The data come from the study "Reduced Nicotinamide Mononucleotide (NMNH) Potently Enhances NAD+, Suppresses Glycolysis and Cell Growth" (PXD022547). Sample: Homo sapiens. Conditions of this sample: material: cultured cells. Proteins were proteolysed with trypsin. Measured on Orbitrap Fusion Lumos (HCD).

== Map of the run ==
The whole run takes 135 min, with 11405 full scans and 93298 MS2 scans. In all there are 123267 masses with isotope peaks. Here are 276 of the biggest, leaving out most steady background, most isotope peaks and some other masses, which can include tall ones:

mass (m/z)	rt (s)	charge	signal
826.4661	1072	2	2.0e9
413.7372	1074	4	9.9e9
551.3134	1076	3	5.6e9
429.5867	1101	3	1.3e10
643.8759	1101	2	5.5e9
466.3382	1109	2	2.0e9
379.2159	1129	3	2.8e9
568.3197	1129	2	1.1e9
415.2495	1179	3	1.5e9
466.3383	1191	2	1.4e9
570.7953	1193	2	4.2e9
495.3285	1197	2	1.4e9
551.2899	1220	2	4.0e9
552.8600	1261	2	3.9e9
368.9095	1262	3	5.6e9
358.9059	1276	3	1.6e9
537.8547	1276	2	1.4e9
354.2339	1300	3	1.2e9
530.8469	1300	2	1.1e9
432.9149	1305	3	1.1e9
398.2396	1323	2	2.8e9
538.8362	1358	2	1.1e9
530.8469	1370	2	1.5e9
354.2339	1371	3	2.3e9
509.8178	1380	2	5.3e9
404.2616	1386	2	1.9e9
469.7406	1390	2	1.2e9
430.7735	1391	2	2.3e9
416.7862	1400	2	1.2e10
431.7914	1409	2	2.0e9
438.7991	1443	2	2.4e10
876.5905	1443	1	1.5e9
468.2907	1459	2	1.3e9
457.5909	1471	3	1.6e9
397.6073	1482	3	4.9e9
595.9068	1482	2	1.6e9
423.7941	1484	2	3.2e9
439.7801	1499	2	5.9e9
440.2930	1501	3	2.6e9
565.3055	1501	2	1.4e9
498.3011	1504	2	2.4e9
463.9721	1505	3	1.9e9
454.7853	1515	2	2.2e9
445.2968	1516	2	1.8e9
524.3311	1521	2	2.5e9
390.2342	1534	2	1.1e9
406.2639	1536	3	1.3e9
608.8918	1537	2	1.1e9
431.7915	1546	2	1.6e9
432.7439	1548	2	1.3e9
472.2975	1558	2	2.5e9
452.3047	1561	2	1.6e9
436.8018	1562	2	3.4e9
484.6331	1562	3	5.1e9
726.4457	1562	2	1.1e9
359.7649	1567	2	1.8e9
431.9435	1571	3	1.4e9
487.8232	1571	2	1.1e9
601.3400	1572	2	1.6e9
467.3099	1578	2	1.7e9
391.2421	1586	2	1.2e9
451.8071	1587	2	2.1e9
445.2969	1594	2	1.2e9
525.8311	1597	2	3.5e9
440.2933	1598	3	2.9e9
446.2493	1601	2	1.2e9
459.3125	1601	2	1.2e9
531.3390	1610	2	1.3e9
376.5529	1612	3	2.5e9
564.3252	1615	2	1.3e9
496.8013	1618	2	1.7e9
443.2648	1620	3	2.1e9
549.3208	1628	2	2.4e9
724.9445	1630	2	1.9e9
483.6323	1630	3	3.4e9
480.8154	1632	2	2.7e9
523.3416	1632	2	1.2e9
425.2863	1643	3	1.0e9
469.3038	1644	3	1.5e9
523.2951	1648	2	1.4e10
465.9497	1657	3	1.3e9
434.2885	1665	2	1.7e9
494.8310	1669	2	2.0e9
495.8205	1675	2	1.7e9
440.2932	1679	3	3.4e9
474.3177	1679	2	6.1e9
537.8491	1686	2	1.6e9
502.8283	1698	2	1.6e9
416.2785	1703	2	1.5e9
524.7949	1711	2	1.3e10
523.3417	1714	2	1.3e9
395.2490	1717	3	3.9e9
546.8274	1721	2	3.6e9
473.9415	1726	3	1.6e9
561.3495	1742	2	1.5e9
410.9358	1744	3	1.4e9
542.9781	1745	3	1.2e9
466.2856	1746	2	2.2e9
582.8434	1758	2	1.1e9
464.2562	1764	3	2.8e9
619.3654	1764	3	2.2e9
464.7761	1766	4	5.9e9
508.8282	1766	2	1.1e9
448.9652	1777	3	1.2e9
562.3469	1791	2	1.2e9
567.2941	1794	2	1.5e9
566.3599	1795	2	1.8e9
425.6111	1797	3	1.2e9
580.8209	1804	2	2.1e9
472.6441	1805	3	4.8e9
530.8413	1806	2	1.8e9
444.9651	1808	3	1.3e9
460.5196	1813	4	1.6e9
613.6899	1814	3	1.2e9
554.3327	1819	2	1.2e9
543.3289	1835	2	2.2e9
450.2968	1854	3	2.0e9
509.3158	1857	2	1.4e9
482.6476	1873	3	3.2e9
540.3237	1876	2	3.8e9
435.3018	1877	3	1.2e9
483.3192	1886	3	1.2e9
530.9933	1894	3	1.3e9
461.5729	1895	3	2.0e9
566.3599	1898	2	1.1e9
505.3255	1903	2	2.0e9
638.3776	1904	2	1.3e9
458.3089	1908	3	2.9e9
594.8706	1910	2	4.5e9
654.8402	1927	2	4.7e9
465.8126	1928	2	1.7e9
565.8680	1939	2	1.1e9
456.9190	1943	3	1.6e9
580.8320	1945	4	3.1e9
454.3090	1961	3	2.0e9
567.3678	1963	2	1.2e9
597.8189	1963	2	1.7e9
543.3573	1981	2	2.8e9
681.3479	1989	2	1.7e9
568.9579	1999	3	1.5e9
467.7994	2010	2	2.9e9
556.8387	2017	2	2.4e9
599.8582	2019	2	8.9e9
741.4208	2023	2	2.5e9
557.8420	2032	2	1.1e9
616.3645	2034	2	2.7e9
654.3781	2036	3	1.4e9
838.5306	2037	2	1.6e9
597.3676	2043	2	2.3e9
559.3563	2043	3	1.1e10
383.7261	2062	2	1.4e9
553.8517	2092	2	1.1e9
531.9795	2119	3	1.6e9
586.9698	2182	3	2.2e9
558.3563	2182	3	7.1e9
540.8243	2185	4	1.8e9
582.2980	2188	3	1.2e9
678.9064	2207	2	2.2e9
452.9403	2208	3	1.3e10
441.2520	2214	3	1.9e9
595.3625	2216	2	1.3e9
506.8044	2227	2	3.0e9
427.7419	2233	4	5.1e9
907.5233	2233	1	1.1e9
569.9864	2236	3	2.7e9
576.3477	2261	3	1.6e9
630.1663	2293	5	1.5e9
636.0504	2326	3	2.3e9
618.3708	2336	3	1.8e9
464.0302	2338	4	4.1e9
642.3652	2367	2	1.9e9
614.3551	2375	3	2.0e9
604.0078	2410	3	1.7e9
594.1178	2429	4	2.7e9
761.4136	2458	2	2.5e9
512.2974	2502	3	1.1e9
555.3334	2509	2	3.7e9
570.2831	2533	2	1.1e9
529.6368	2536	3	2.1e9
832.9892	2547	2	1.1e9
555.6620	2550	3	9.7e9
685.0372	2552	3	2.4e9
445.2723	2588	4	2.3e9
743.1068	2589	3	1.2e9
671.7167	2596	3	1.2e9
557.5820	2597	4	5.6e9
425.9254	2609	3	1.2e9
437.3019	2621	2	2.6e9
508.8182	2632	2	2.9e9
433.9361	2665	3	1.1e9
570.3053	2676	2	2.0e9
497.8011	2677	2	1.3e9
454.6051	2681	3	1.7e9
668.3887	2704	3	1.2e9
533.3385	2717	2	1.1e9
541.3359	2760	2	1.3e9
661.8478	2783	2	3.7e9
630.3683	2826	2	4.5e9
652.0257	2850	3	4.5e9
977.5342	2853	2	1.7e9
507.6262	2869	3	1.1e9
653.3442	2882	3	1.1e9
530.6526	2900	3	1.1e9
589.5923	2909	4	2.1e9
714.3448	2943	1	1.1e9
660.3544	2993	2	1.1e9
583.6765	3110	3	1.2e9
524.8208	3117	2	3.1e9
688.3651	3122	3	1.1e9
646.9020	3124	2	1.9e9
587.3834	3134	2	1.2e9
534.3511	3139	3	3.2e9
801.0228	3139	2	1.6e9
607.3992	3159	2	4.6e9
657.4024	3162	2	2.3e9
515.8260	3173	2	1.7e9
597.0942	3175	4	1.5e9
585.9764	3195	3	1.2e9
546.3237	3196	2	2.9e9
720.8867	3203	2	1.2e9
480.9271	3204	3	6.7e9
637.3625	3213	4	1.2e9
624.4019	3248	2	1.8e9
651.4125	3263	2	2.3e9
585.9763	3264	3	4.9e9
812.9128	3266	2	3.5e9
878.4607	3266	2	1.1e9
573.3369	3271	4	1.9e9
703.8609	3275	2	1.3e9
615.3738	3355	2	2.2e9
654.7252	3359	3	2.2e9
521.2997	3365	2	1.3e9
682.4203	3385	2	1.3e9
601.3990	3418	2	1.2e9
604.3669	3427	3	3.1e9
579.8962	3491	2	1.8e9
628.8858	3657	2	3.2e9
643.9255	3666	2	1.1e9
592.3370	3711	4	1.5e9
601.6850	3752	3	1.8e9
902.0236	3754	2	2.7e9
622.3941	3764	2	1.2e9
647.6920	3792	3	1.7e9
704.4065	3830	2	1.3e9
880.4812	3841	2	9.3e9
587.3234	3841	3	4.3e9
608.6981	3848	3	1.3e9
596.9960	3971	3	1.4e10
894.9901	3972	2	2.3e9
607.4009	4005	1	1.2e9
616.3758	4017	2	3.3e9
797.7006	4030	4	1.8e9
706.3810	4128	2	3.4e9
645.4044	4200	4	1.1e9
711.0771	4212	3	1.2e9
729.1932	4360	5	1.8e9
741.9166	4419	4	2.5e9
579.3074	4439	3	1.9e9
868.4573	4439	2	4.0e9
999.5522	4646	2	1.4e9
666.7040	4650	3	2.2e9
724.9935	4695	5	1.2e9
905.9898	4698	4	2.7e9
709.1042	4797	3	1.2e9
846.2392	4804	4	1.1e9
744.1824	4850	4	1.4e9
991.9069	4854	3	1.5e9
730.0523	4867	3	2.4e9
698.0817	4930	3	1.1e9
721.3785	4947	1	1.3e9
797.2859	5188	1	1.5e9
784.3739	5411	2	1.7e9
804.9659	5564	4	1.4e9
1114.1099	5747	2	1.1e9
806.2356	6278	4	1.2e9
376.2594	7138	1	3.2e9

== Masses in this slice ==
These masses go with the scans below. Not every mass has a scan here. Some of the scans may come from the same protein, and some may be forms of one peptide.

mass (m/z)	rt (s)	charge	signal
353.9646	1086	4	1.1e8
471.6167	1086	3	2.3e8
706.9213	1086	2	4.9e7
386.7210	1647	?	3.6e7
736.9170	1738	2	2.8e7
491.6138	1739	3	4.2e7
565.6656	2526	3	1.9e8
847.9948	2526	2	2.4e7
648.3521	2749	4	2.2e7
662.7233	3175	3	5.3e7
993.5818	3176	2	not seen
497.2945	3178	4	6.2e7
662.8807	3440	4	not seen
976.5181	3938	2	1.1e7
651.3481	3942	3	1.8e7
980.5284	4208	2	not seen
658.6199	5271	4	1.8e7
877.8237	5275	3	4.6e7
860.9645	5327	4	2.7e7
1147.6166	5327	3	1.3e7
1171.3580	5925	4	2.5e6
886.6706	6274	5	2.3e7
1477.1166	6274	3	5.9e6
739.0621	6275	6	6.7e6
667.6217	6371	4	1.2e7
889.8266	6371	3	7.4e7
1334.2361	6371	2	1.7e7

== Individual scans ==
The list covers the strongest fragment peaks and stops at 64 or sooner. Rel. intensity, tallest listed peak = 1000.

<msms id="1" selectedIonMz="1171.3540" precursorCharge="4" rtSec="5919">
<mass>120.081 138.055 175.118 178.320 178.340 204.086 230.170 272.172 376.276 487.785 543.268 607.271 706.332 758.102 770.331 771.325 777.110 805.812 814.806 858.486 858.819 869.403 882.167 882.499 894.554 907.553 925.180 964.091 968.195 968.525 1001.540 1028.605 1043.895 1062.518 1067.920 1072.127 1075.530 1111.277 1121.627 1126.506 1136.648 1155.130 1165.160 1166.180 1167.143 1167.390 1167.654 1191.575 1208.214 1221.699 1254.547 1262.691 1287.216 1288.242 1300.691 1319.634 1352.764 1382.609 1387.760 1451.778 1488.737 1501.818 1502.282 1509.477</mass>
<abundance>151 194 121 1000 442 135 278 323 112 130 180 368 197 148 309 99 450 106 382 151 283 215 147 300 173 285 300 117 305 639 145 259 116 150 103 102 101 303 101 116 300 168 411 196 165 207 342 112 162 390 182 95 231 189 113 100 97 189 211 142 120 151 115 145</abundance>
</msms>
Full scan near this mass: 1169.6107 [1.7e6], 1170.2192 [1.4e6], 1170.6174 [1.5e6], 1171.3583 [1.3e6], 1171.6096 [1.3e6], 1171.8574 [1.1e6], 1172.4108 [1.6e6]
Rank 1: [TMT6plex]-LK[TMT6plex]DINK[TMT6plex]VAEDLESEGLMAEEVQ[Deamidated]AVQQQEVYGM[Oxidation]MPR (outside chance); alternatively [TMT6plex]-LK[TMT6plex]DINK[TMT6plex]VAEDLESEGLMAEEVQAVQQQEVYGMM[Oxidation]PR as its M+1 isotope (outside chance); alternatively [TMT6plex]-LK[TMT6plex]DINK[TMT6plex]VAEDLESEGLMAEEVQAVQQQEVYGM[Oxidation]MPR as its M+1 isotope (outside chance)
Protein: Spectrin alpha chain, non-erythrocytic 1 (SPTAN1, Q13813)
Peak annotations (top candidate): y1 175.118 | intact tag 230.170 | y2 272.172 | y5-CH4SO 543.268 | y5 607.271 | y6-CH4SO 706.332 | b14 3+ 758.102 | y6 770.331 | b15 3+ 777.110 | b16 3+ 814.806 | b17 3+ 858.486 | b17 3+ iso1 858.819 | y7 869.403 | b18 3+ 882.167 | b18 3+ iso1 882.499 | b10 2+ 907.553 | b19 3+ 925.180 | b11 2+ 964.091 | b20 3+ 968.195 | b20 3+ iso1 968.525 | b12 2+ 1028.605 | b23 3+ 1067.920 | b13 2+ 1072.127 | y9 1126.506 | b14 2+ 1136.648 | b15 2+ 1165.160 | b16 2+ 1221.699 | y10 1254.547 | b17 2+ 1287.216 | y11 1382.609 | b20 2+ 1451.778

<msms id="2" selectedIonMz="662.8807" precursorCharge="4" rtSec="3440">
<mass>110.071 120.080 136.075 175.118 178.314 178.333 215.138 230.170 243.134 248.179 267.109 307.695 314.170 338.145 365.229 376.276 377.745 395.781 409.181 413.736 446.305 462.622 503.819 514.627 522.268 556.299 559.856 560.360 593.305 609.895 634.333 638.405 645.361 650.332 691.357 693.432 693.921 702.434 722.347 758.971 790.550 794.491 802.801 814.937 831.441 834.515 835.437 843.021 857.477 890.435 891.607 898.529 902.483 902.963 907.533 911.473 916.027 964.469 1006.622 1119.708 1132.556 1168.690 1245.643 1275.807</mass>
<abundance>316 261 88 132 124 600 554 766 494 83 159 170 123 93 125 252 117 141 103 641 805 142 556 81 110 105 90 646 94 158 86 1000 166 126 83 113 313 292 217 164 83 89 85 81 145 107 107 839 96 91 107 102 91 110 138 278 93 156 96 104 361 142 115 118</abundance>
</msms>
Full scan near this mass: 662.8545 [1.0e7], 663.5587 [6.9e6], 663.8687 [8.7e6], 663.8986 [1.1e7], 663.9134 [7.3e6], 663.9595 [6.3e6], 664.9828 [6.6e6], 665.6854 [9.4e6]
Rank 1: LEAELAAHEPAIQGVLDTGK[TMT6plex]K[TMT6plex] (secure)
Protein: Spectrin alpha chain, non-erythrocytic 1 (SPTAN1, Q13813)
Peak annotations: H immonium 110.071 | a2 215.138 | intact tag 230.170 | b2 243.134 | int. HE 267.109 | b3 314.170 | int. AHE 338.145 | y1 376.276 | y3 2+ 395.781 | int. AAHE 409.181 | y4 2+ 446.305 | y5 2+ 503.819 | b10-H2O 2+ 522.268 | b5 556.299 | y6 2+ 560.360 | y7 2+ 609.895 | y8 2+ 638.405 | y9-H2O 2+ 693.432 | y9-NH3 2+ 693.921 | y9 2+ 702.434 | y10 2+ 758.971 | y3 790.550 | y11 2+ 794.491 | y19 3+ 802.801 | y12-NH3 2+ 834.515 | b8 835.437 | y12 2+ 843.021 | y4 891.607 | y13-H2O 2+ 898.529 | y13 2+ 907.533 | b9 964.469 | y5 1006.622 | y6 1119.708 | b11 1132.556 | b12 1245.643 | y8 1275.807

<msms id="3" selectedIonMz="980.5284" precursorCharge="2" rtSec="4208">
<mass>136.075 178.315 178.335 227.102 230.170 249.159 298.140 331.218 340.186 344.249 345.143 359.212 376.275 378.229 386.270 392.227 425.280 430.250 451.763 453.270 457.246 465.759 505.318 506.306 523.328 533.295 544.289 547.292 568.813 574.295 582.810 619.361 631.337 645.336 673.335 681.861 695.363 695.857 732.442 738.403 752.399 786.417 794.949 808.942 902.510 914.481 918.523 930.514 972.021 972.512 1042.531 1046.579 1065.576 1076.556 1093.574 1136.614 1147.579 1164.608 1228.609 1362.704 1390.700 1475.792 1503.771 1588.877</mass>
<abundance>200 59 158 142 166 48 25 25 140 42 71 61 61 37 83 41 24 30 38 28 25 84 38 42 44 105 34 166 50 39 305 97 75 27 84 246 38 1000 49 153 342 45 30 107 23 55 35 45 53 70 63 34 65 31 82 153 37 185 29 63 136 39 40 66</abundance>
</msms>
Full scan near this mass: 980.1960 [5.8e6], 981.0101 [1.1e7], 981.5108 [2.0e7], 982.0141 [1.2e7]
Rank 1: [TMT6plex]-EANELQQWINEK[TMT6plex] (probable)
Protein: Spectrin alpha chain, non-erythrocytic 1 (SPTAN1, Q13813)
Peak annotations: intact tag 230.170 | a1 331.218 | b1 359.212 | y1 376.275 | b2 430.250 | y2 505.318 | b3 544.289 | y3 619.361 | a4 645.336 | b4 673.335 | y4 732.442 | b5 786.417 | b6 914.481 | y5 918.523 | prec-NH3 2+ 972.021 | b7 1042.531 | y6 1046.579 | b8 1228.609

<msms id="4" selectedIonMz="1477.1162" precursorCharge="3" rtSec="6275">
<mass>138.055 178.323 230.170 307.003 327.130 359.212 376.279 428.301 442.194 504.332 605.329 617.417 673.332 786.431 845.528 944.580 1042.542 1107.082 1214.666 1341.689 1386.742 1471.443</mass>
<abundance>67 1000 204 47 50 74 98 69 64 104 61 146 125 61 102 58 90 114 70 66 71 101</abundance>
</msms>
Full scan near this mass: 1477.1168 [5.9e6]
Rank 1: [TMT6plex]-EANELQQWINEK[TMT6plex]EAALTSEEVGADLEQVEVLQK[TMT6plex] as its M+1 isotope (probable)
Protein: Spectrin alpha chain, non-erythrocytic 1 (SPTAN1, Q13813)
Peak annotations: intact tag 230.170 | b1 359.212 | y1 376.279 | y2 504.332 | y3 617.417 | b4 673.332 | b5 786.431 | y5 845.528 | y6 944.580 | b7 1042.542 | b15 2+ 1107.082 | b9 1341.689

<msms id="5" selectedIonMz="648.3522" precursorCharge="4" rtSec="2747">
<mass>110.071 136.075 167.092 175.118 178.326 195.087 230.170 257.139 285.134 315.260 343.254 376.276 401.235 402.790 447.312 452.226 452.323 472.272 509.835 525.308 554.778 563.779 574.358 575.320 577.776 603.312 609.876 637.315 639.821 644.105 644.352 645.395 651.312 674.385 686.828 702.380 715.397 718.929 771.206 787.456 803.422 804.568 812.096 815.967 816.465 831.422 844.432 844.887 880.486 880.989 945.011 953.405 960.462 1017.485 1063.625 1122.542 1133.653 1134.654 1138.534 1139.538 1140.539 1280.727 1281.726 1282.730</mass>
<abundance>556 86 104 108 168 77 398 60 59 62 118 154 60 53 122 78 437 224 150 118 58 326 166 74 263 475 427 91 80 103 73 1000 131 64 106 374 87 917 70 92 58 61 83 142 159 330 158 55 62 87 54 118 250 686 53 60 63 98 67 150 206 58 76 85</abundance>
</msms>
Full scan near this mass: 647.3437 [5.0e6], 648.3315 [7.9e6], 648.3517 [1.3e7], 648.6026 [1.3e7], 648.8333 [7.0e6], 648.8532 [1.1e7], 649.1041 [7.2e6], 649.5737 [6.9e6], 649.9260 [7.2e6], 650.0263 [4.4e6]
Rank 1: [TMT6plex]-GNAMVEEGHFAAEDVK[TMT6plex]AK[TMT6plex] (secure)
Protein: Spectrin alpha chain, non-erythrocytic 1 (SPTAN1, Q13813)
Peak annotations: H immonium 110.071 | int. GH-CO 167.092 | int. GH 195.087 | intact tag 230.170 | int. HF-CO 257.139 | int. HF 285.134 | y1 376.276 | b2 401.235 | y3 2+ 402.790 | y2 447.312 | y4 2+ 452.323 | b3 472.272 | y5 2+ 509.835 | y10 3+ 525.308 | y6 2+ 574.358 | a4 575.320 | b9 2+ 577.776 | b4 603.312 | y7 2+ 609.876 | y8 2+ 645.395 | b10 2+ 651.312 | a5 674.385 | b11 2+ 686.828 | b5 702.380 | y9 2+ 718.929 | y10 2+ 787.456 | a6 803.422 | y3 804.568 | y11 2+ 815.967 | y11 2+ iso1 816.465 | b6 831.422 | y12 2+ 880.486 | y12 2+ iso1 880.989 | y13 2+ 945.011 | b7 960.462 | b8 1017.485

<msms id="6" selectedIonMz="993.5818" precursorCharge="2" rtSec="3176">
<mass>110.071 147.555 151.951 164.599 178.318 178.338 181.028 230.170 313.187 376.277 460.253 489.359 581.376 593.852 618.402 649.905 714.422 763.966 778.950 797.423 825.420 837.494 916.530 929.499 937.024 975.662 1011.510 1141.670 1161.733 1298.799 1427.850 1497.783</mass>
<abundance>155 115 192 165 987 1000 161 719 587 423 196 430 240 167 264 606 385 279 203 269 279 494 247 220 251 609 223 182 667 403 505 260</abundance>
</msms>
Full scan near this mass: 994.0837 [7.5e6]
Rank 1: LAQFVEHWK[TMT6plex]ELK[TMT6plex] (secure)
Protein: Spectrin alpha chain, non-erythrocytic 1 (SPTAN1, Q13813)
Peak annotations: H immonium 110.071 | intact tag 230.170 | b3 313.187 | y1 376.277 | b4 460.253 | y2 489.359 | y3 618.402 | y6 2+ 649.905 | y7 2+ 714.422 | y8 2+ 763.966 | b11-NH3 2+ 797.423 | b7 825.420 | y9 2+ 837.494 | y11 2+ 937.024 | y4 975.662 | b8 1011.510 | y5 1161.733 | y6 1298.799 | y7 1427.850 | b10 1497.783

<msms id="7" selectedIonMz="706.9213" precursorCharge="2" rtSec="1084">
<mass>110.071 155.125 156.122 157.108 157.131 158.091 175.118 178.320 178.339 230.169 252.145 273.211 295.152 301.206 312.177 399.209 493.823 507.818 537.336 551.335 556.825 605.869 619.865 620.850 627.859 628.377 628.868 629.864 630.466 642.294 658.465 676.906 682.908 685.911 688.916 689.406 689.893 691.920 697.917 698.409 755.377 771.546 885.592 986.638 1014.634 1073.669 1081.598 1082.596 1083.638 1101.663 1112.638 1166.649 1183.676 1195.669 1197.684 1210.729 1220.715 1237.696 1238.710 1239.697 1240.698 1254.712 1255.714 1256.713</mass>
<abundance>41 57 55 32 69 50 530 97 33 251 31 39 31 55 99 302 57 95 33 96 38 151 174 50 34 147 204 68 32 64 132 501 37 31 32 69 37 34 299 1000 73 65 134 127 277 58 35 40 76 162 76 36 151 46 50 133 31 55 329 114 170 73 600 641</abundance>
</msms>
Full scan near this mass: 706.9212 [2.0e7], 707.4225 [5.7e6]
Rank 1: [TMT6plex]-AK[TMT6plex]LNESHR (secure)
Protein: Spectrin alpha chain, non-erythrocytic 1 (SPTAN1, Q13813)
Peak annotations: H immonium 110.071 | y1-H2O 157.108 | y1-NH3 158.091 | y1 175.118 | intact tag 230.169 | a1 273.211 | y2-NH3 295.152 | b1 301.206 | y2 312.177 | y3 399.209 | b5 2+ 507.818 | b6 2+ 551.335 | y7 2+ 556.825 | b7 2+ 619.865 | a2 630.466 | y5 642.294 | b2 658.465 | prec-H2O 2+ 697.917 | prec-NH3 2+ 698.409 | y6 755.377 | b3 771.546 | b4 885.592 | a5 986.638 | b5 1014.634 | a6 1073.669 | b6 1101.663 | y7 1112.638 | b7-H2O 1220.715

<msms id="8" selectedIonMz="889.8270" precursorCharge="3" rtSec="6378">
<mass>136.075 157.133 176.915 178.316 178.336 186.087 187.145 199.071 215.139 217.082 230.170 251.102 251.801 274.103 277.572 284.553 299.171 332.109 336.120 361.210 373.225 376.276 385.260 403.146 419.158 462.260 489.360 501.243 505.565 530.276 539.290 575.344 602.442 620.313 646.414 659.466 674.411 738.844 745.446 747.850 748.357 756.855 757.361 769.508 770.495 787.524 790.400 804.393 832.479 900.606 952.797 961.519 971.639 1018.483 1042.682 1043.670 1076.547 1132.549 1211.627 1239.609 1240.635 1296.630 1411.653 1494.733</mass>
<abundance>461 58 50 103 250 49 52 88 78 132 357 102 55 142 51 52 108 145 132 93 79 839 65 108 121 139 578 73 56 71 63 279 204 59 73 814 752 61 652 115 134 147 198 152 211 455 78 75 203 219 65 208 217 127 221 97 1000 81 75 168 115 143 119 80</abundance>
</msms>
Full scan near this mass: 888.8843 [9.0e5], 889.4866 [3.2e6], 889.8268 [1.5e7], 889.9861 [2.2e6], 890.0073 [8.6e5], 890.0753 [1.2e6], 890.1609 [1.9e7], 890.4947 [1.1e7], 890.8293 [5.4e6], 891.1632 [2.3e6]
Rank 1: [TMT6plex]-MTLVASEDYGDTLAAIQGLLK[TMT6plex] (secure)
Protein: Spectrin alpha chain, non-erythrocytic 1 (SPTAN1, Q13813)
Peak annotations: Y immonium 136.075 | int. QG 186.087 | int. TL-CO 187.145 | int. SE-H2O 199.071 | int. TL 215.139 | int. SE 217.082 | intact tag 230.170 | int. GDT 274.103 | int. IQG 299.171 | int. SED 332.109 | int. DYG 336.120 | b1 361.210 | y1 376.276 | int. ASED 403.146 | b2 462.260 | y2 489.360 | b3 575.344 | y3 602.442 | a4 646.414 | y4 659.466 | b4 674.411 | b5 745.446 | y5-NH3 770.495 | y5 787.524 | b6 832.479 | y6 900.606 | b7 961.519 | y7 971.639 | y8 1042.682 | b8 1076.547 | b9 1239.609 | b10 1296.630 | b11 1411.653

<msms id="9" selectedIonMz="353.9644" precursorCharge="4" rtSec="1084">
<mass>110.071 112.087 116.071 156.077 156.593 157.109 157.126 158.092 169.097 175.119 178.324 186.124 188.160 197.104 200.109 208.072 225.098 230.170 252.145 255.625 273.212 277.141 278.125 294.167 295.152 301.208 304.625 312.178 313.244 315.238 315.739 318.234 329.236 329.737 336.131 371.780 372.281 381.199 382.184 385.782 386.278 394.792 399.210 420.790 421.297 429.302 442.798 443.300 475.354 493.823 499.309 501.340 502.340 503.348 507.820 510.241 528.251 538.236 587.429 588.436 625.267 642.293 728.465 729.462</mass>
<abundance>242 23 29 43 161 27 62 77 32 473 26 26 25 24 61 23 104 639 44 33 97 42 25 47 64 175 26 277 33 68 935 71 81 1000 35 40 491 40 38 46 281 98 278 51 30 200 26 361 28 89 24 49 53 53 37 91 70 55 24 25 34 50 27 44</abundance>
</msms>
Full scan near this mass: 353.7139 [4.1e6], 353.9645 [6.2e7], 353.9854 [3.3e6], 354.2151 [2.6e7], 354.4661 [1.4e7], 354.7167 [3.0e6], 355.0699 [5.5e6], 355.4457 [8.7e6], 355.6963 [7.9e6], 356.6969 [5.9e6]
The same neutral mass as scan 7, at another charge and at about the same time. Shared peaks include scan 7's b1, b5 2+, y1, y2, y3 and y5.
Rank 1: [TMT6plex]-AK[TMT6plex]LNESHR (secure)
Protein: Spectrin alpha chain, non-erythrocytic 1 (SPTAN1, Q13813)
Peak annotations: H immonium 110.071 | R-NH3 immonium 112.087 | y2 2+ 156.593 | y1-H2O 157.109 | y1-NH3 158.092 | y1 175.119 | int. SH-CO 197.104 | y3 2+ 200.109 | int. SH 225.098 | intact tag 230.170 | y4-H2O 2+ 255.625 | a1 273.212 | y2-H2O 294.167 | y2-NH3 295.152 | b1 301.208 | y2 312.178 | b2 2+ 329.737 | y3-H2O 381.199 | y3-NH3 382.184 | b3 2+ 386.278 | y3 399.210 | b4 2+ 443.300 | b5-NH3 2+ 499.309 | b5 2+ 507.820 | y4-H2O 510.241 | y4 528.251 | y5-NH3 625.267 | y5 642.293

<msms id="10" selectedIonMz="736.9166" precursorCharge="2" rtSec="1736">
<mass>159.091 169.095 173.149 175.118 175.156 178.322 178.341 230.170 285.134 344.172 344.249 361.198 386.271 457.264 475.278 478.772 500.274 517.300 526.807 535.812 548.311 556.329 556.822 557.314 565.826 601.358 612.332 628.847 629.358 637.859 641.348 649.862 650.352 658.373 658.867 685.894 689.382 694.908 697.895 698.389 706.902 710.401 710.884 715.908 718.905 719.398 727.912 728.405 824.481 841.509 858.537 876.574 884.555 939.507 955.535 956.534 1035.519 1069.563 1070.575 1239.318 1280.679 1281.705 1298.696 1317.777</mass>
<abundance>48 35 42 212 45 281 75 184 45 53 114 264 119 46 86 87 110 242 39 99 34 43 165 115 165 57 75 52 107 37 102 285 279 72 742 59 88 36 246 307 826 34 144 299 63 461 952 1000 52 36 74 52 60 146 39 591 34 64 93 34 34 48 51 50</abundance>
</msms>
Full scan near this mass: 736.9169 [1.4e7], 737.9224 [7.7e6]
Rank 1: [TMT6plex]-RNEVLDRWR (secure)
Protein: Spectrin alpha chain, non-erythrocytic 1 (SPTAN1, Q13813)
Peak annotations: W immonium 159.091 | y1 175.118 | intact tag 230.170 | y2-NH3 344.172 | y2 361.198 | b1 386.271 | b6 2+ 478.772 | y3-NH3 500.274 | y3 517.300 | b7-NH3 2+ 548.311 | b7 2+ 556.822 | a3 601.358 | b3-NH3 612.332 | b3 629.358 | b8-NH3 2+ 641.348 | b8 2+ 649.862 | prec-H2O 2+ 727.912 | prec-NH3 2+ 728.405 | b5-NH3 824.481 | b5 841.509 | b6-NH3 939.507 | b6 956.534 | y8-H2O 1069.563

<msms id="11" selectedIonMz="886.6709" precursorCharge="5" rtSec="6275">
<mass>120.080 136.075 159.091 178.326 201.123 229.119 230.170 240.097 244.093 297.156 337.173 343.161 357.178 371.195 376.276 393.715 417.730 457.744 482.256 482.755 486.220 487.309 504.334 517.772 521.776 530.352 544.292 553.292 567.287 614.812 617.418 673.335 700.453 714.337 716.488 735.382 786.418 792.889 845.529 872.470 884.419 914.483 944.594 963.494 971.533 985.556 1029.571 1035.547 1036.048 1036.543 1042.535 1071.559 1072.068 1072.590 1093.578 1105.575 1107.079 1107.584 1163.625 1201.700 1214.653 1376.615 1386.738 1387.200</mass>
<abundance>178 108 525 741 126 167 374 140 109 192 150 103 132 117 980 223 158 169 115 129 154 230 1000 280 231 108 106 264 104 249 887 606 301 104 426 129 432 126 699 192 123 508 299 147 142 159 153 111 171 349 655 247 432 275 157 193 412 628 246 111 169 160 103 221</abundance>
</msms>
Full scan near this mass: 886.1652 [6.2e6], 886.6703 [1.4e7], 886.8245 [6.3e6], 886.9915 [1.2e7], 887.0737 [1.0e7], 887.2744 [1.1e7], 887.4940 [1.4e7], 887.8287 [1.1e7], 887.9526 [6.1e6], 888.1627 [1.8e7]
Rank 1: [TMT6plex]-EANELQQWINEK[TMT6plex]EAALTSEEVGADLEQVEVLQK[TMT6plex] as its M+1 isotope (favoured); alternatively [TMT6plex]-EANELQQWIN[Deamidated]EK[TMT6plex]EAALTSEEVGADLEQVEVLQK[TMT6plex] (outside chance)
Protein: Spectrin alpha chain, non-erythrocytic 1 (SPTAN1, Q13813)
Peak annotations (top candidate): W immonium 159.091 | int. EV-CO 201.123 | int. EV 229.119 | intact tag 230.170 | int. NE 244.093 | int. VGAD 343.161 | int. NEL 357.178 | int. ELQ 371.195 | y1 376.276 | int. DLEQ 486.220 | y2-NH3 487.309 | y2 504.334 | b3 544.292 | y3 617.418 | b4 673.335 | y4 716.488 | b5 786.418 | y5 845.529 | b6 914.483 | y6 944.594 | b12 2+ 971.533 | b13 2+ 1036.048 | b13 2+ iso1 1036.543 | b7 1042.535 | b14 2+ 1071.559 | b14 2+ iso1 1072.068 | b15 2+ 1107.079 | b15 2+ iso1 1107.584 | b16 2+ 1163.625 | y8 1201.700

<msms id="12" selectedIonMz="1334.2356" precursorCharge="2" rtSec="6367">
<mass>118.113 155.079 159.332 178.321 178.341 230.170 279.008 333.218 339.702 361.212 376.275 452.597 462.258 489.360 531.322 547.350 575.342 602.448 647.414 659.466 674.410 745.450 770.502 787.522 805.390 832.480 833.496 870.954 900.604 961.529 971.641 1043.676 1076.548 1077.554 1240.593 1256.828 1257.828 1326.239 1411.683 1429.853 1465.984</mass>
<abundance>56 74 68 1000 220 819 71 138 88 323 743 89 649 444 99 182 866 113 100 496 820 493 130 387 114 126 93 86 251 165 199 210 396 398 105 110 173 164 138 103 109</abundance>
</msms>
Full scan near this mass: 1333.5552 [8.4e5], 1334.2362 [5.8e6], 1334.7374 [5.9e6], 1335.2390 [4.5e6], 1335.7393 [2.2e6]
The same neutral mass as scan 8, at another charge and at about the same time. The peaks in common include scan 8's b8, y1, y2, y3, y4, y5, y6 and y7.
Rank 1: [TMT6plex]-MTLVASEDYGDTLAAIQGLLK[TMT6plex] (secure)
Protein: Spectrin alpha chain, non-erythrocytic 1 (SPTAN1, Q13813)
Peak annotations: intact tag 230.170 | a1 333.218 | b1 361.212 | y1 376.275 | b2 462.258 | y2 489.360 | a3 547.350 | b3 575.342 | y3 602.448 | y4 659.466 | b4 674.410 | b5 745.450 | y5-NH3 770.502 | y5 787.522 | b6 832.480 | y6 900.604 | b7 961.529 | y7 971.641 | b8 1076.548 | b8 iso1 1077.554 | y10 1256.828

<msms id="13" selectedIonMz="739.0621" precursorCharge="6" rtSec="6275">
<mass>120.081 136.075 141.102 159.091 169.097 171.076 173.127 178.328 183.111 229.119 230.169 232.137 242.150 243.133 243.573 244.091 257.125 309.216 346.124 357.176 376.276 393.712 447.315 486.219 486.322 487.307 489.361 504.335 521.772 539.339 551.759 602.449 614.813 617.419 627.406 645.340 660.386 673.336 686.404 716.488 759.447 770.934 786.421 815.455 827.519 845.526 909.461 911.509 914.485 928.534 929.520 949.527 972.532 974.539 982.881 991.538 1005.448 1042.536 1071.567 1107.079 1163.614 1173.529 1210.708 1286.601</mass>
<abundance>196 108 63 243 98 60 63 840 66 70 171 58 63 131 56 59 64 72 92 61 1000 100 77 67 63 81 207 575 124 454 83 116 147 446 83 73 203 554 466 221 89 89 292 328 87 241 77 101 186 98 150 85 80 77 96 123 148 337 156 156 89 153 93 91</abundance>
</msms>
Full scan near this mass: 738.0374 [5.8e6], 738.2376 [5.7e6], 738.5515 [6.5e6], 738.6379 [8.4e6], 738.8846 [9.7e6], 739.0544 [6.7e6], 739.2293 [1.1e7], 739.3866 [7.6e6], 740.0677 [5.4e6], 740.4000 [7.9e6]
Rank 1: [TMT6plex]-EANELQQWINEK[TMT6plex]EAALTSEEVGADLEQVEVLQK[TMT6plex] as its M+1 isotope (probable)
Protein: Spectrin alpha chain, non-erythrocytic 1 (SPTAN1, Q13813)
Peak annotations: W immonium 159.091 | int. EV 229.119 | intact tag 230.169 | int. LQ 242.150 | int. EL 243.133 | int. NE 244.091 | int. QQ 257.125 | y3 2+ 309.216 | int. SEE 346.124 | int. NEL 357.176 | y1 376.276 | int. DLEQ 486.219 | y2-H2O 486.322 | y2-NH3 487.307 | y2 504.335 | y3 617.419 | a4 645.340 | b4 673.336 | y4 716.488 | b5 786.421 | y5-H2O 827.519 | y5 845.526 | b6 914.485 | b7 1042.536 | b14 2+ 1071.567 | b15 2+ 1107.079

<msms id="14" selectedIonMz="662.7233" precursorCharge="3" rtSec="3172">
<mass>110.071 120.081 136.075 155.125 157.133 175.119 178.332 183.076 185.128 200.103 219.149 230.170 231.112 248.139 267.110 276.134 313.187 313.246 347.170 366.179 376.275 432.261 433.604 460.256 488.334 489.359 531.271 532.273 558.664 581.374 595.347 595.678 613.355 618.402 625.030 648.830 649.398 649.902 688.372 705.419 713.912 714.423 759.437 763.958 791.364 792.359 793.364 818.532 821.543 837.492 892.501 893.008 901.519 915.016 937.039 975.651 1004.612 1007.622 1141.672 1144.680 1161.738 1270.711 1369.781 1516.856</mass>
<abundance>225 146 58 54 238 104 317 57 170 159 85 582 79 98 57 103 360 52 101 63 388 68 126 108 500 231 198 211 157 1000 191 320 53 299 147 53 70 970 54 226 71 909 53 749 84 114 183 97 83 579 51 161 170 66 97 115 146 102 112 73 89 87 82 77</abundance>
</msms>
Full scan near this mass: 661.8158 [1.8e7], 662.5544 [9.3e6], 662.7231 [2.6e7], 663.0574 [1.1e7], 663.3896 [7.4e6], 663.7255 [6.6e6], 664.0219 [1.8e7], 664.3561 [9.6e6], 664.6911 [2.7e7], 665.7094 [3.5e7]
Same neutral mass as scan 6, at another charge and at about the same time. Shared peaks include scan 6's y3, y4, y5, y6 2+, y7 2+, y8 2+, y9 2+ and y11 2+.
Rank 1: LAQFVEHWK[TMT6plex]ELK[TMT6plex] (secure)
Protein: Spectrin alpha chain, non-erythrocytic 1 (SPTAN1, Q13813)
Peak annotations: H immonium 110.071 | F immonium 120.081 | a2 157.133 | b2 185.128 | int. AQ 200.103 | intact tag 230.170 | int. QF-CO 248.139 | int. EH 267.110 | int. QF 276.134 | b3 313.187 | int. AQF 347.170 | int. VEH 366.179 | y1 376.275 | a4 432.261 | b4 460.256 | y4 2+ 488.334 | y2 489.359 | y9 3+ 558.664 | y5 2+ 581.374 | y3 618.402 | y11 3+ 625.030 | y6 2+ 649.902 | b6 688.372 | y7-H2O 2+ 705.419 | y7 2+ 714.423 | y8 2+ 763.958 | y9 2+ 837.492 | y10-NH3 2+ 893.008 | y10 2+ 901.519 | y11 2+ 937.039 | y4 975.651 | y5 1161.738

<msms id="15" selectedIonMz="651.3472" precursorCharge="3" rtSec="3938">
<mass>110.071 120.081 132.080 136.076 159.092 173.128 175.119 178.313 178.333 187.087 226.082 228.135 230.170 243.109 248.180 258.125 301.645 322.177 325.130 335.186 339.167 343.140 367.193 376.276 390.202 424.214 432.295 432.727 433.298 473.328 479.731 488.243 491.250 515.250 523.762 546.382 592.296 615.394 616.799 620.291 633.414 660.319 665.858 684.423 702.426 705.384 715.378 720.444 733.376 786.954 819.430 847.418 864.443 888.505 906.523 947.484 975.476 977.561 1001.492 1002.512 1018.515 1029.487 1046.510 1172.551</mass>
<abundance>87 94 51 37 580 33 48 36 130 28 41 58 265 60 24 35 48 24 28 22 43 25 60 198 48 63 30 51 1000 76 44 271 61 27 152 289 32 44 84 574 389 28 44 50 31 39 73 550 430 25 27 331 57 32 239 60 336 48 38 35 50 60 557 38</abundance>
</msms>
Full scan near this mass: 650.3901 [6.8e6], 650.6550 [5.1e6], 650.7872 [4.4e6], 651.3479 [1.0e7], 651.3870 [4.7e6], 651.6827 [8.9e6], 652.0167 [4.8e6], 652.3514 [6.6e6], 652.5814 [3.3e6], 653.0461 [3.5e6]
Rank 1: [TMT6plex]-C[Carbamidomethyl]TELNQAWSSLGK[TMT6plex] (secure)
Protein: Spectrin alpha chain, non-erythrocytic 1 (SPTAN1, Q13813)
Peak annotations: W immonium 159.092 | int. LN 228.135 | intact tag 230.170 | int. NQ 243.109 | int. AW 258.125 | y1 376.276 | b1 390.202 | y2 433.298 | b2 491.250 | y3 546.382 | a3 592.296 | b3 620.291 | y4 633.414 | a4 705.384 | y5 720.444 | b4 733.376 | b5 847.418 | y6 906.523 | a6 947.484 | b6 975.476 | y7 977.561 | a7 1018.515 | b7-NH3 1029.487 | b7 1046.510

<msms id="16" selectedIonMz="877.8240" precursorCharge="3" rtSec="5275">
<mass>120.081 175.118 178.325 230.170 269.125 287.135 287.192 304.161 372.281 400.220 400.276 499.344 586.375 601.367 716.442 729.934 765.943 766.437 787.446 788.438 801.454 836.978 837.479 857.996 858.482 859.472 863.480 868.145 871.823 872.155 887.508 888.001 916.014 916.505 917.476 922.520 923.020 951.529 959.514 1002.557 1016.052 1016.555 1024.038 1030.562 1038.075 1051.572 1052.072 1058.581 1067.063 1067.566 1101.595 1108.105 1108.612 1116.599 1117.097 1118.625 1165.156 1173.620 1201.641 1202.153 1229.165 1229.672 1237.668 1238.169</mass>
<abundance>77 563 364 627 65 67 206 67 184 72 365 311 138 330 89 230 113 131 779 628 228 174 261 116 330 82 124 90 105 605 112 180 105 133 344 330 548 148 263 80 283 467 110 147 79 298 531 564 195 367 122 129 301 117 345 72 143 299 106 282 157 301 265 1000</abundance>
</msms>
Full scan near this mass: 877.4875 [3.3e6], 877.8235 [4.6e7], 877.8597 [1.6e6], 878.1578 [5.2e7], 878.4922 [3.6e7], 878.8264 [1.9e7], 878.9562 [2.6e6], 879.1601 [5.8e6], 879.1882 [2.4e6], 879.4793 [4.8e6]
Rank 1: [TMT6plex]-GLVSSDELAK[TMT6plex]DVTGAEALLER (secure)
Protein: Spectrin alpha chain, non-erythrocytic 1 (SPTAN1, Q13813)
Peak annotations: y1 175.118 | intact tag 230.170 | y2-NH3 287.135 | b1 287.192 | y2 304.161 | a2 372.281 | y3-NH3 400.220 | b2 400.276 | b3 499.344 | b4 586.375 | y5 601.367 | b10 2+ 729.934 | y12 2+ 765.943 | b11 2+ 787.446 | b6 788.438 | y7 801.454 | b12 2+ 836.978 | b12 2+ iso1 837.479 | y14 2+ 857.996 | prec-H2O 3+ 871.823 | prec-NH3 3+ 872.155 | b13 2+ 887.508 | b14 2+ 916.014 | b7 917.476 | y15 2+ 922.520 | y15 2+ iso1 923.020 | b15 2+ 951.529 | y9 959.514 | b16 2+ 1016.052 | b16 2+ iso1 1016.555 | b8 1030.562 | b17 2+ 1051.572 | b17 2+ iso1 1052.072 | y10 1058.581 | y18 2+ 1067.063 | y18 2+ iso1 1067.566 | b9 1101.595 | b18 2+ 1108.105 | b18 2+ iso1 1108.612 | y19 2+ 1116.599 | y11 1173.620 | b20 2+ 1229.165 | b20 2+ iso1 1229.672

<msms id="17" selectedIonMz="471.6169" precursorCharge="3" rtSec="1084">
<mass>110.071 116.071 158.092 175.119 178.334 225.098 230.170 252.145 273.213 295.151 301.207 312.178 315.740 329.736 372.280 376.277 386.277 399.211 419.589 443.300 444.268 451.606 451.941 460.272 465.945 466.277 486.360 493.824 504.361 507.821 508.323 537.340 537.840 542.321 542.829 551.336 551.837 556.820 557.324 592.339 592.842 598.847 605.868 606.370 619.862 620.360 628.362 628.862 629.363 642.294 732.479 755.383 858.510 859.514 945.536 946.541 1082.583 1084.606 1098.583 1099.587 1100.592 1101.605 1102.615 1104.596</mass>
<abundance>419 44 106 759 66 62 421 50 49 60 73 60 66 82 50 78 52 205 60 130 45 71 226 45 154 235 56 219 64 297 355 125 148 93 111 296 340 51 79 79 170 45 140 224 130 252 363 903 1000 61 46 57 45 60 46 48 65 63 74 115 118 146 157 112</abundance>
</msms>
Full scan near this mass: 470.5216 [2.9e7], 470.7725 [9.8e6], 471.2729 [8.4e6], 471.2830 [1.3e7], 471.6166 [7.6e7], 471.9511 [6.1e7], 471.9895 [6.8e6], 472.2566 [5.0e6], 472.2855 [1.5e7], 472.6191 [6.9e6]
The same neutral mass as scan 9, in a different charge state and at about the same time. Recurring here: that scan's b2 2+, b3 2+, b4 2+, b5 2+, y1, y2, y3 and y5.
Rank 1: [TMT6plex]-AK[TMT6plex]LNESHR (secure)
Protein: Spectrin alpha chain, non-erythrocytic 1 (SPTAN1, Q13813)
Peak annotations: H immonium 110.071 | y1-NH3 158.092 | y1 175.119 | intact tag 230.170 | a1 273.213 | y2-NH3 295.151 | b1 301.207 | y2 312.178 | b2 2+ 329.736 | b3 2+ 386.277 | y3 399.211 | b4 2+ 443.300 | prec-NH3 3+ 465.945 | prec-NH3 3+ iso1 466.277 | b5 2+ 507.821 | b5 2+ iso1 508.323 | b6-NH3 2+ 542.829 | b6 2+ 551.336 | b6 2+ iso1 551.837 | y7 2+ 556.820 | b7 2+ 619.862 | y5 642.294 | y6 755.383

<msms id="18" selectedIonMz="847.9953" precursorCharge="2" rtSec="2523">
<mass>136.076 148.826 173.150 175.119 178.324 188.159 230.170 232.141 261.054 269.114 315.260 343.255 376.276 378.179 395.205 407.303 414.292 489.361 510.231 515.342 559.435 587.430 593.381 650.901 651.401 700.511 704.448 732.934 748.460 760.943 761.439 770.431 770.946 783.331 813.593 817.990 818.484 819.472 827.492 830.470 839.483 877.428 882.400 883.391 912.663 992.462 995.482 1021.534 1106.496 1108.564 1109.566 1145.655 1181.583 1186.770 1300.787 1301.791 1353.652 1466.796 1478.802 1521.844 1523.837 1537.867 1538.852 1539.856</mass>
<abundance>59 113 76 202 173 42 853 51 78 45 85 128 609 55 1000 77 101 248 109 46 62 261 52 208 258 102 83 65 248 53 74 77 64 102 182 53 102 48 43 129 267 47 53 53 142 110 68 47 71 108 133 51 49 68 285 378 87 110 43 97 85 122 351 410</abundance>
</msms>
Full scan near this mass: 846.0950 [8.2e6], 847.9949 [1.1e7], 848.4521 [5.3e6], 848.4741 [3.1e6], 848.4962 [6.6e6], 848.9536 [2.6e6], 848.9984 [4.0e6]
Rank 1: [TMT6plex]-K[TMT6plex]LLVGSEDYGR (secure)
Protein: Spectrin alpha chain, non-erythrocytic 1 (SPTAN1, Q13813)
Peak annotations: Y immonium 136.076 | y1 175.119 | intact tag 230.170 | y2 232.141 | y3-NH3 378.179 | y3 395.205 | y4 510.231 | a1 559.435 | b1 587.430 | b7 2+ 593.381 | b8 2+ 650.901 | b8 2+ iso1 651.401 | b2 700.511 | b10 2+ 760.943 | b10 2+ iso1 761.439 | y7 783.331 | b3 813.593 | prec-NH3 2+ 839.483 | y8 882.400 | b4 912.663 | y9 995.482 | y10 1108.564 | y10 iso1 1109.566 | b8 1300.787 | b8 iso1 1301.791

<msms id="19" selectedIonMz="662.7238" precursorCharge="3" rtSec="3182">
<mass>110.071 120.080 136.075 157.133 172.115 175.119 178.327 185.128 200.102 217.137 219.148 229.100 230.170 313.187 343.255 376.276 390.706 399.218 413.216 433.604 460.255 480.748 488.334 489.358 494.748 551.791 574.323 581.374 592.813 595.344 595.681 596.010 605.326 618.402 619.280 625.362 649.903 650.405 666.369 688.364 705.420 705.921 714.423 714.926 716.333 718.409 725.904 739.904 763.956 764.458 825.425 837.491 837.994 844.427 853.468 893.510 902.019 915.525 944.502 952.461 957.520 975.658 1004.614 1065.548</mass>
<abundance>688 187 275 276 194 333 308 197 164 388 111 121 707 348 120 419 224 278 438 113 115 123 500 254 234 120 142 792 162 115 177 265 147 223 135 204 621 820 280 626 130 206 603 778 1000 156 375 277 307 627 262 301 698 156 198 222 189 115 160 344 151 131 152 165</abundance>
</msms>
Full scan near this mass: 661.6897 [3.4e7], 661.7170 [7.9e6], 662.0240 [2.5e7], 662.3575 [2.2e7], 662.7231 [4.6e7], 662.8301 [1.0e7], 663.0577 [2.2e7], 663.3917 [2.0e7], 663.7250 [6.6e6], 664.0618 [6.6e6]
The same neutral mass as scan 6, at another charge and at about the same time. Shared peaks include scan 6's y1, y2, y3, y4, y6 2+, y7 2+, y8 2+ and y9 2+.
Rank 1: LAQFVEHWK[TMT6plex]ELK[TMT6plex] (secure)
Protein: Spectrin alpha chain, non-erythrocytic 1 (SPTAN1, Q13813)
Peak annotations: H immonium 110.071 | F immonium 120.080 | a2 157.133 | b2 185.128 | intact tag 230.170 | b3 313.187 | y1 376.276 | b7 2+ 413.216 | b4 460.255 | y4 2+ 488.334 | y2 489.358 | y5 2+ 581.374 | y3 618.402 | y6 2+ 649.903 | y6 2+ iso1 650.405 | b6 688.364 | y7-H2O 2+ 705.420 | y7-H2O 2+ iso1 705.921 | y7 2+ 714.423 | y7 2+ iso1 714.926 | y8 2+ 763.956 | b7 825.425 | y9 2+ 837.491 | y4 975.658

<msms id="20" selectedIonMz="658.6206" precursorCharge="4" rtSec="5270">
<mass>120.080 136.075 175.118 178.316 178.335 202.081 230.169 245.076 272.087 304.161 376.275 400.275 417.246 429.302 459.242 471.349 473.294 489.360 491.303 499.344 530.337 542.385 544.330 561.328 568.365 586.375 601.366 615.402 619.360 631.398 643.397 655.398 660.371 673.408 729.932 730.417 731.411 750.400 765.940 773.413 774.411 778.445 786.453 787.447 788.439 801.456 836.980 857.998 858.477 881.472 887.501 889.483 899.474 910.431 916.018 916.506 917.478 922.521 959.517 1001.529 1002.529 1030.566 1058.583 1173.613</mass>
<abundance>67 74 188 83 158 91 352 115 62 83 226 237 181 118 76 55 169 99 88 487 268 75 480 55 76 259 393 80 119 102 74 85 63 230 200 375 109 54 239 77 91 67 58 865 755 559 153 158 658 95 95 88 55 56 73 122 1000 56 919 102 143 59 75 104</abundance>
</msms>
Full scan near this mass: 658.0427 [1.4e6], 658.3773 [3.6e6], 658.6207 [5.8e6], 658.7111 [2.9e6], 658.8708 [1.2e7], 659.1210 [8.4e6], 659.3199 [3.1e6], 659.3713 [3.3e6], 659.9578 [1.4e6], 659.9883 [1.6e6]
Same neutral mass as scan 16, in a different charge state and at about the same time. Recurring here: scan 16's y2, y5, y9, y10, y11, y12 2+, y14 2+ and y15 2+.
Rank 1: [TMT6plex]-GLVSSDELAK[TMT6plex]DVTGAEALLER (secure)
Protein: Spectrin alpha chain, non-erythrocytic 1 (SPTAN1, Q13813)
Peak annotations: y1 175.118 | intact tag 230.169 | int. DE 245.076 | y2 304.161 | b2 400.275 | y3 417.246 | int. AK[TMT6plex] 429.302 | a3 471.349 | int. K[TMT6plex]D 473.294 | b3 499.344 | int. LAK[TMT6plex] 542.385 | int. AK[TMT6plex]D 544.330 | b4-H2O 568.365 | b4 586.375 | y5 601.366 | int. AK[TMT6plex]DV 643.397 | b5-H2O 655.398 | b5 673.408 | b10 2+ 729.932 | y6 730.417 | y12 2+ 765.940 | b11-H2O 2+ 778.445 | b11 2+ 787.447 | b6 788.439 | b12 2+ 836.980 | y14 2+ 857.998 | y8 858.477 | b13 2+ 887.501 | a7 889.483 | b7-H2O 899.474 | b14 2+ 916.018 | b7 917.478 | y15 2+ 922.521 | y9 959.517 | b8 1030.566 | y10 1058.583 | y11 1173.613

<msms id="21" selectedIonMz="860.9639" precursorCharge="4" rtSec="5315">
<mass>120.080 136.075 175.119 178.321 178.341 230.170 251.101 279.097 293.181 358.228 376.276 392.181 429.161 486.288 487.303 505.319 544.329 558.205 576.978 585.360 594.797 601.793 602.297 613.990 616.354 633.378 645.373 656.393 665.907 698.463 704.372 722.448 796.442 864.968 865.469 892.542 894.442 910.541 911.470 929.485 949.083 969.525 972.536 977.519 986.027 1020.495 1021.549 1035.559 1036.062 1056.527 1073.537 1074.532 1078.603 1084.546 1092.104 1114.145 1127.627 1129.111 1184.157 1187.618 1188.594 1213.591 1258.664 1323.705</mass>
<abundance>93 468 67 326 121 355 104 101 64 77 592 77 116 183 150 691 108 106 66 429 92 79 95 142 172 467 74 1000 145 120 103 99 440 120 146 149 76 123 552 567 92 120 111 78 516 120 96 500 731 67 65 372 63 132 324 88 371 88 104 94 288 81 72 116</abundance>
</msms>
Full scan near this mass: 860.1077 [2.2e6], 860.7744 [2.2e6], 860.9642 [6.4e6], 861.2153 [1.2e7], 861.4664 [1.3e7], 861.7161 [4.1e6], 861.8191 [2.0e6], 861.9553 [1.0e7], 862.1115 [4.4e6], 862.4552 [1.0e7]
Rank 1: [TMT6plex]-QQVAPTDDETGK[TMT6plex]ELVLALYDYQEK[TMT6plex] (secure)
Protein: Spectrin alpha chain, non-erythrocytic 1 (SPTAN1, Q13813)
Peak annotations: Y immonium 136.075 | intact tag 230.170 | int. YD-CO 251.101 | int. YD 279.097 | b1 358.228 | y1 376.276 | int. LYD 392.181 | int. PTDD 429.161 | b2 486.288 | y2-H2O 487.303 | y2 505.319 | int. GK[TMT6plex]E 544.329 | int. PTDDE 558.205 | b3 585.360 | y3-NH3 616.354 | y3 633.378 | b4 656.393 | y4 796.442 | b12 2+ 864.968 | b12 2+ iso1 865.469 | y5-NH3 894.442 | y5 911.470 | b13 2+ 929.485 | b7 969.525 | b14-NH3 2+ 977.519 | b14 2+ 986.027 | b15 2+ 1035.559 | b15 2+ iso1 1036.062 | y6-H2O 1056.527 | y6 1074.532 | b8 1084.546 | b16 2+ 1092.104 | b17 2+ 1127.627 | b18 2+ 1184.157 | y7 1187.618 | b9 1213.591 | y8 1258.664

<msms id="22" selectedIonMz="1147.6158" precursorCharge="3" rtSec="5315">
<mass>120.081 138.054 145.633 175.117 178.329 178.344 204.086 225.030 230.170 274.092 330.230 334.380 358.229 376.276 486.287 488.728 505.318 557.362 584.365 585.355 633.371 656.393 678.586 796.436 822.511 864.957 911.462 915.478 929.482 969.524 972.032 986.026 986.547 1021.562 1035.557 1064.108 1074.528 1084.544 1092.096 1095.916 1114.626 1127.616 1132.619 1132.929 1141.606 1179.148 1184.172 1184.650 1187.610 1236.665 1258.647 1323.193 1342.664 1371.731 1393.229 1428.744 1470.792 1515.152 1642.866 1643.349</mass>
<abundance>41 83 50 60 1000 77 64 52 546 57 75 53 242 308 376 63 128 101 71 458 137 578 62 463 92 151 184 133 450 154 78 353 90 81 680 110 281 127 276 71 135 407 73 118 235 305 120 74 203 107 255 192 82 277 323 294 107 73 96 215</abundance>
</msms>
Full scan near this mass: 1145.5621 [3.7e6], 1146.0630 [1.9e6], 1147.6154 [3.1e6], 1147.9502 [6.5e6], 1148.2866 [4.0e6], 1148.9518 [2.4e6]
The same neutral mass as scan 21, at another charge and at about the same time. Shared peaks include scan 21's y1, y2, y3, y4, y5, y6, y7 and y8.
Rank 1: [TMT6plex]-QQVAPTDDETGK[TMT6plex]ELVLALYDYQEK[TMT6plex] (secure)
Protein: Spectrin alpha chain, non-erythrocytic 1 (SPTAN1, Q13813)
Peak annotations: intact tag 230.170 | a1 330.230 | b1 358.229 | y1 376.276 | b2 486.287 | y2 505.318 | a3 557.362 | b3 585.355 | y3 633.371 | b4 656.393 | y4 796.436 | b12 2+ 864.957 | y5 911.462 | b13 2+ 929.482 | b7 969.524 | b14 2+ 986.026 | b15 2+ 1035.557 | y14 2+ 1064.108 | y6 1074.528 | b8 1084.544 | b16 2+ 1092.096 | y15 2+ 1114.626 | b17 2+ 1127.616 | prec-H2O 3+ 1141.606 | y16 2+ 1179.148 | b18 2+ 1184.172 | y7 1187.610 | y17 2+ 1236.665 | y8 1258.647 | b20 2+ 1323.193 | y9 1371.731 | y20 2+ 1393.229 | y21 2+ 1428.744 | y10 1470.792

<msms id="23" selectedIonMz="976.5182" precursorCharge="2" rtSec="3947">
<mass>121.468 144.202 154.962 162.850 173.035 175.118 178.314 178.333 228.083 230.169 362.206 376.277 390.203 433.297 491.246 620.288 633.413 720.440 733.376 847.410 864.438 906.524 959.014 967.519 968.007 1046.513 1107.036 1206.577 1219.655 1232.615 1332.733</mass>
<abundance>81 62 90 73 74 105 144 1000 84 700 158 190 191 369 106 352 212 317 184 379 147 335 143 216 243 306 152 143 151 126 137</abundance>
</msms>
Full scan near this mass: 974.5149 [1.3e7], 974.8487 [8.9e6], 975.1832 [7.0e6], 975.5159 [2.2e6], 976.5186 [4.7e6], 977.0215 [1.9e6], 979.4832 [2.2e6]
Same neutral mass as scan 15, at another charge and at about the same time. The peaks in common include that scan's b4, b5, b7, y1, y2, y4, y5 and y6.
Rank 1: [TMT6plex]-C[Carbamidomethyl]TELNQAWSSLGK[TMT6plex] (secure)
Protein: Spectrin alpha chain, non-erythrocytic 1 (SPTAN1, Q13813)
Peak annotations: intact tag 230.169 | a1 362.206 | y1 376.277 | b1 390.203 | y2 433.297 | b2 491.246 | b3 620.288 | y4 633.413 | y5 720.440 | b4 733.376 | b5 847.410 | y6 906.524 | prec-H2O 2+ 967.519 | prec-NH3 2+ 968.007 | b7 1046.513 | y9 1219.655 | b8 1232.615 | y10 1332.733

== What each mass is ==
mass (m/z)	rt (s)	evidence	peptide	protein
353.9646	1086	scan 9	[TMT6plex]-AK[TMT6plex]LNESHR	SPTAN1
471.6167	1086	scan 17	[TMT6plex]-AK[TMT6plex]LNESHR	SPTAN1
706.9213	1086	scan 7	[TMT6plex]-AK[TMT6plex]LNESHR	SPTAN1
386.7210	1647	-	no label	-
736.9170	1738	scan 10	[TMT6plex]-RNEVLDRWR	SPTAN1
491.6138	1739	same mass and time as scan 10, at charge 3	[TMT6plex]-RNEVLDRWR	SPTAN1
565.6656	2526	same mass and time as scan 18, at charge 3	[TMT6plex]-K[TMT6plex]LLVGSEDYGR	SPTAN1
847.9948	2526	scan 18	[TMT6plex]-K[TMT6plex]LLVGSEDYGR	SPTAN1
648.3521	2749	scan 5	[TMT6plex]-GNAMVEEGHFAAEDVK[TMT6plex]AK[TMT6plex]	SPTAN1
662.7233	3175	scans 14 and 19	LAQFVEHWK[TMT6plex]ELK[TMT6plex]	SPTAN1
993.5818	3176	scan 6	LAQFVEHWK[TMT6plex]ELK[TMT6plex]	SPTAN1
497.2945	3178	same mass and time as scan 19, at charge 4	LAQFVEHWK[TMT6plex]ELK[TMT6plex]	SPTAN1
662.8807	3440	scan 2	LEAELAAHEPAIQGVLDTGK[TMT6plex]K[TMT6plex]	SPTAN1
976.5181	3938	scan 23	[TMT6plex]-C[Carbamidomethyl]TELNQAWSSLGK[TMT6plex]	SPTAN1
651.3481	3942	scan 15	[TMT6plex]-C[Carbamidomethyl]TELNQAWSSLGK[TMT6plex]	SPTAN1
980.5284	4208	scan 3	[TMT6plex]-EANELQQWINEK[TMT6plex]	SPTAN1
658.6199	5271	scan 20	[TMT6plex]-GLVSSDELAK[TMT6plex]DVTGAEALLER	SPTAN1
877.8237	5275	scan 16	[TMT6plex]-GLVSSDELAK[TMT6plex]DVTGAEALLER	SPTAN1
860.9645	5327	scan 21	[TMT6plex]-QQVAPTDDETGK[TMT6plex]ELVLALYDYQEK[TMT6plex]	SPTAN1
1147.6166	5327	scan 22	[TMT6plex]-QQVAPTDDETGK[TMT6plex]ELVLALYDYQEK[TMT6plex]	SPTAN1
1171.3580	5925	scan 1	[TMT6plex]-LK[TMT6plex]DINK[TMT6plex]VAEDLESEGLMAEEVQ[Deamidated]AVQQQEVYGM[Oxidation]MPR (modification uncertain)	SPTAN1
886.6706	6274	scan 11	[TMT6plex]-EANELQQWINEK[TMT6plex]EAALTSEEVGADLEQVEVLQK[TMT6plex] as its M+1 isotope (uncertain)	SPTAN1
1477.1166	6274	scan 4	[TMT6plex]-EANELQQWINEK[TMT6plex]EAALTSEEVGADLEQVEVLQK[TMT6plex] as its M+1 isotope	SPTAN1
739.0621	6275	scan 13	[TMT6plex]-EANELQQWINEK[TMT6plex]EAALTSEEVGADLEQVEVLQK[TMT6plex] as its M+1 isotope	SPTAN1
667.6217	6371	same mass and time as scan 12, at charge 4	[TMT6plex]-MTLVASEDYGDTLAAIQGLLK[TMT6plex]	SPTAN1
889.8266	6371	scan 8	[TMT6plex]-MTLVASEDYGDTLAAIQGLLK[TMT6plex]	SPTAN1
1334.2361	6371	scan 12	[TMT6plex]-MTLVASEDYGDTLAAIQGLLK[TMT6plex]	SPTAN1

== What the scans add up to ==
- Scans 1, 2, 3, 4, 5, 6, 7, 8, 9, 10, 11, 12, 13, 14, 15, 16, 17, 18, 19, 20, 21, 22 and 23: 13 peptides of Spectrin alpha chain, non-erythrocytic 1 (SPTAN1, Q13813). These scans cover residues 847-864, 958-981, 1099-1131, 1147-1181, 1314-1326, 1360-1380, 1526-1534, 1758-1765, 1784-1794, 1809-1829, 1845-1856 and 1890-1910 of its 2472 residues.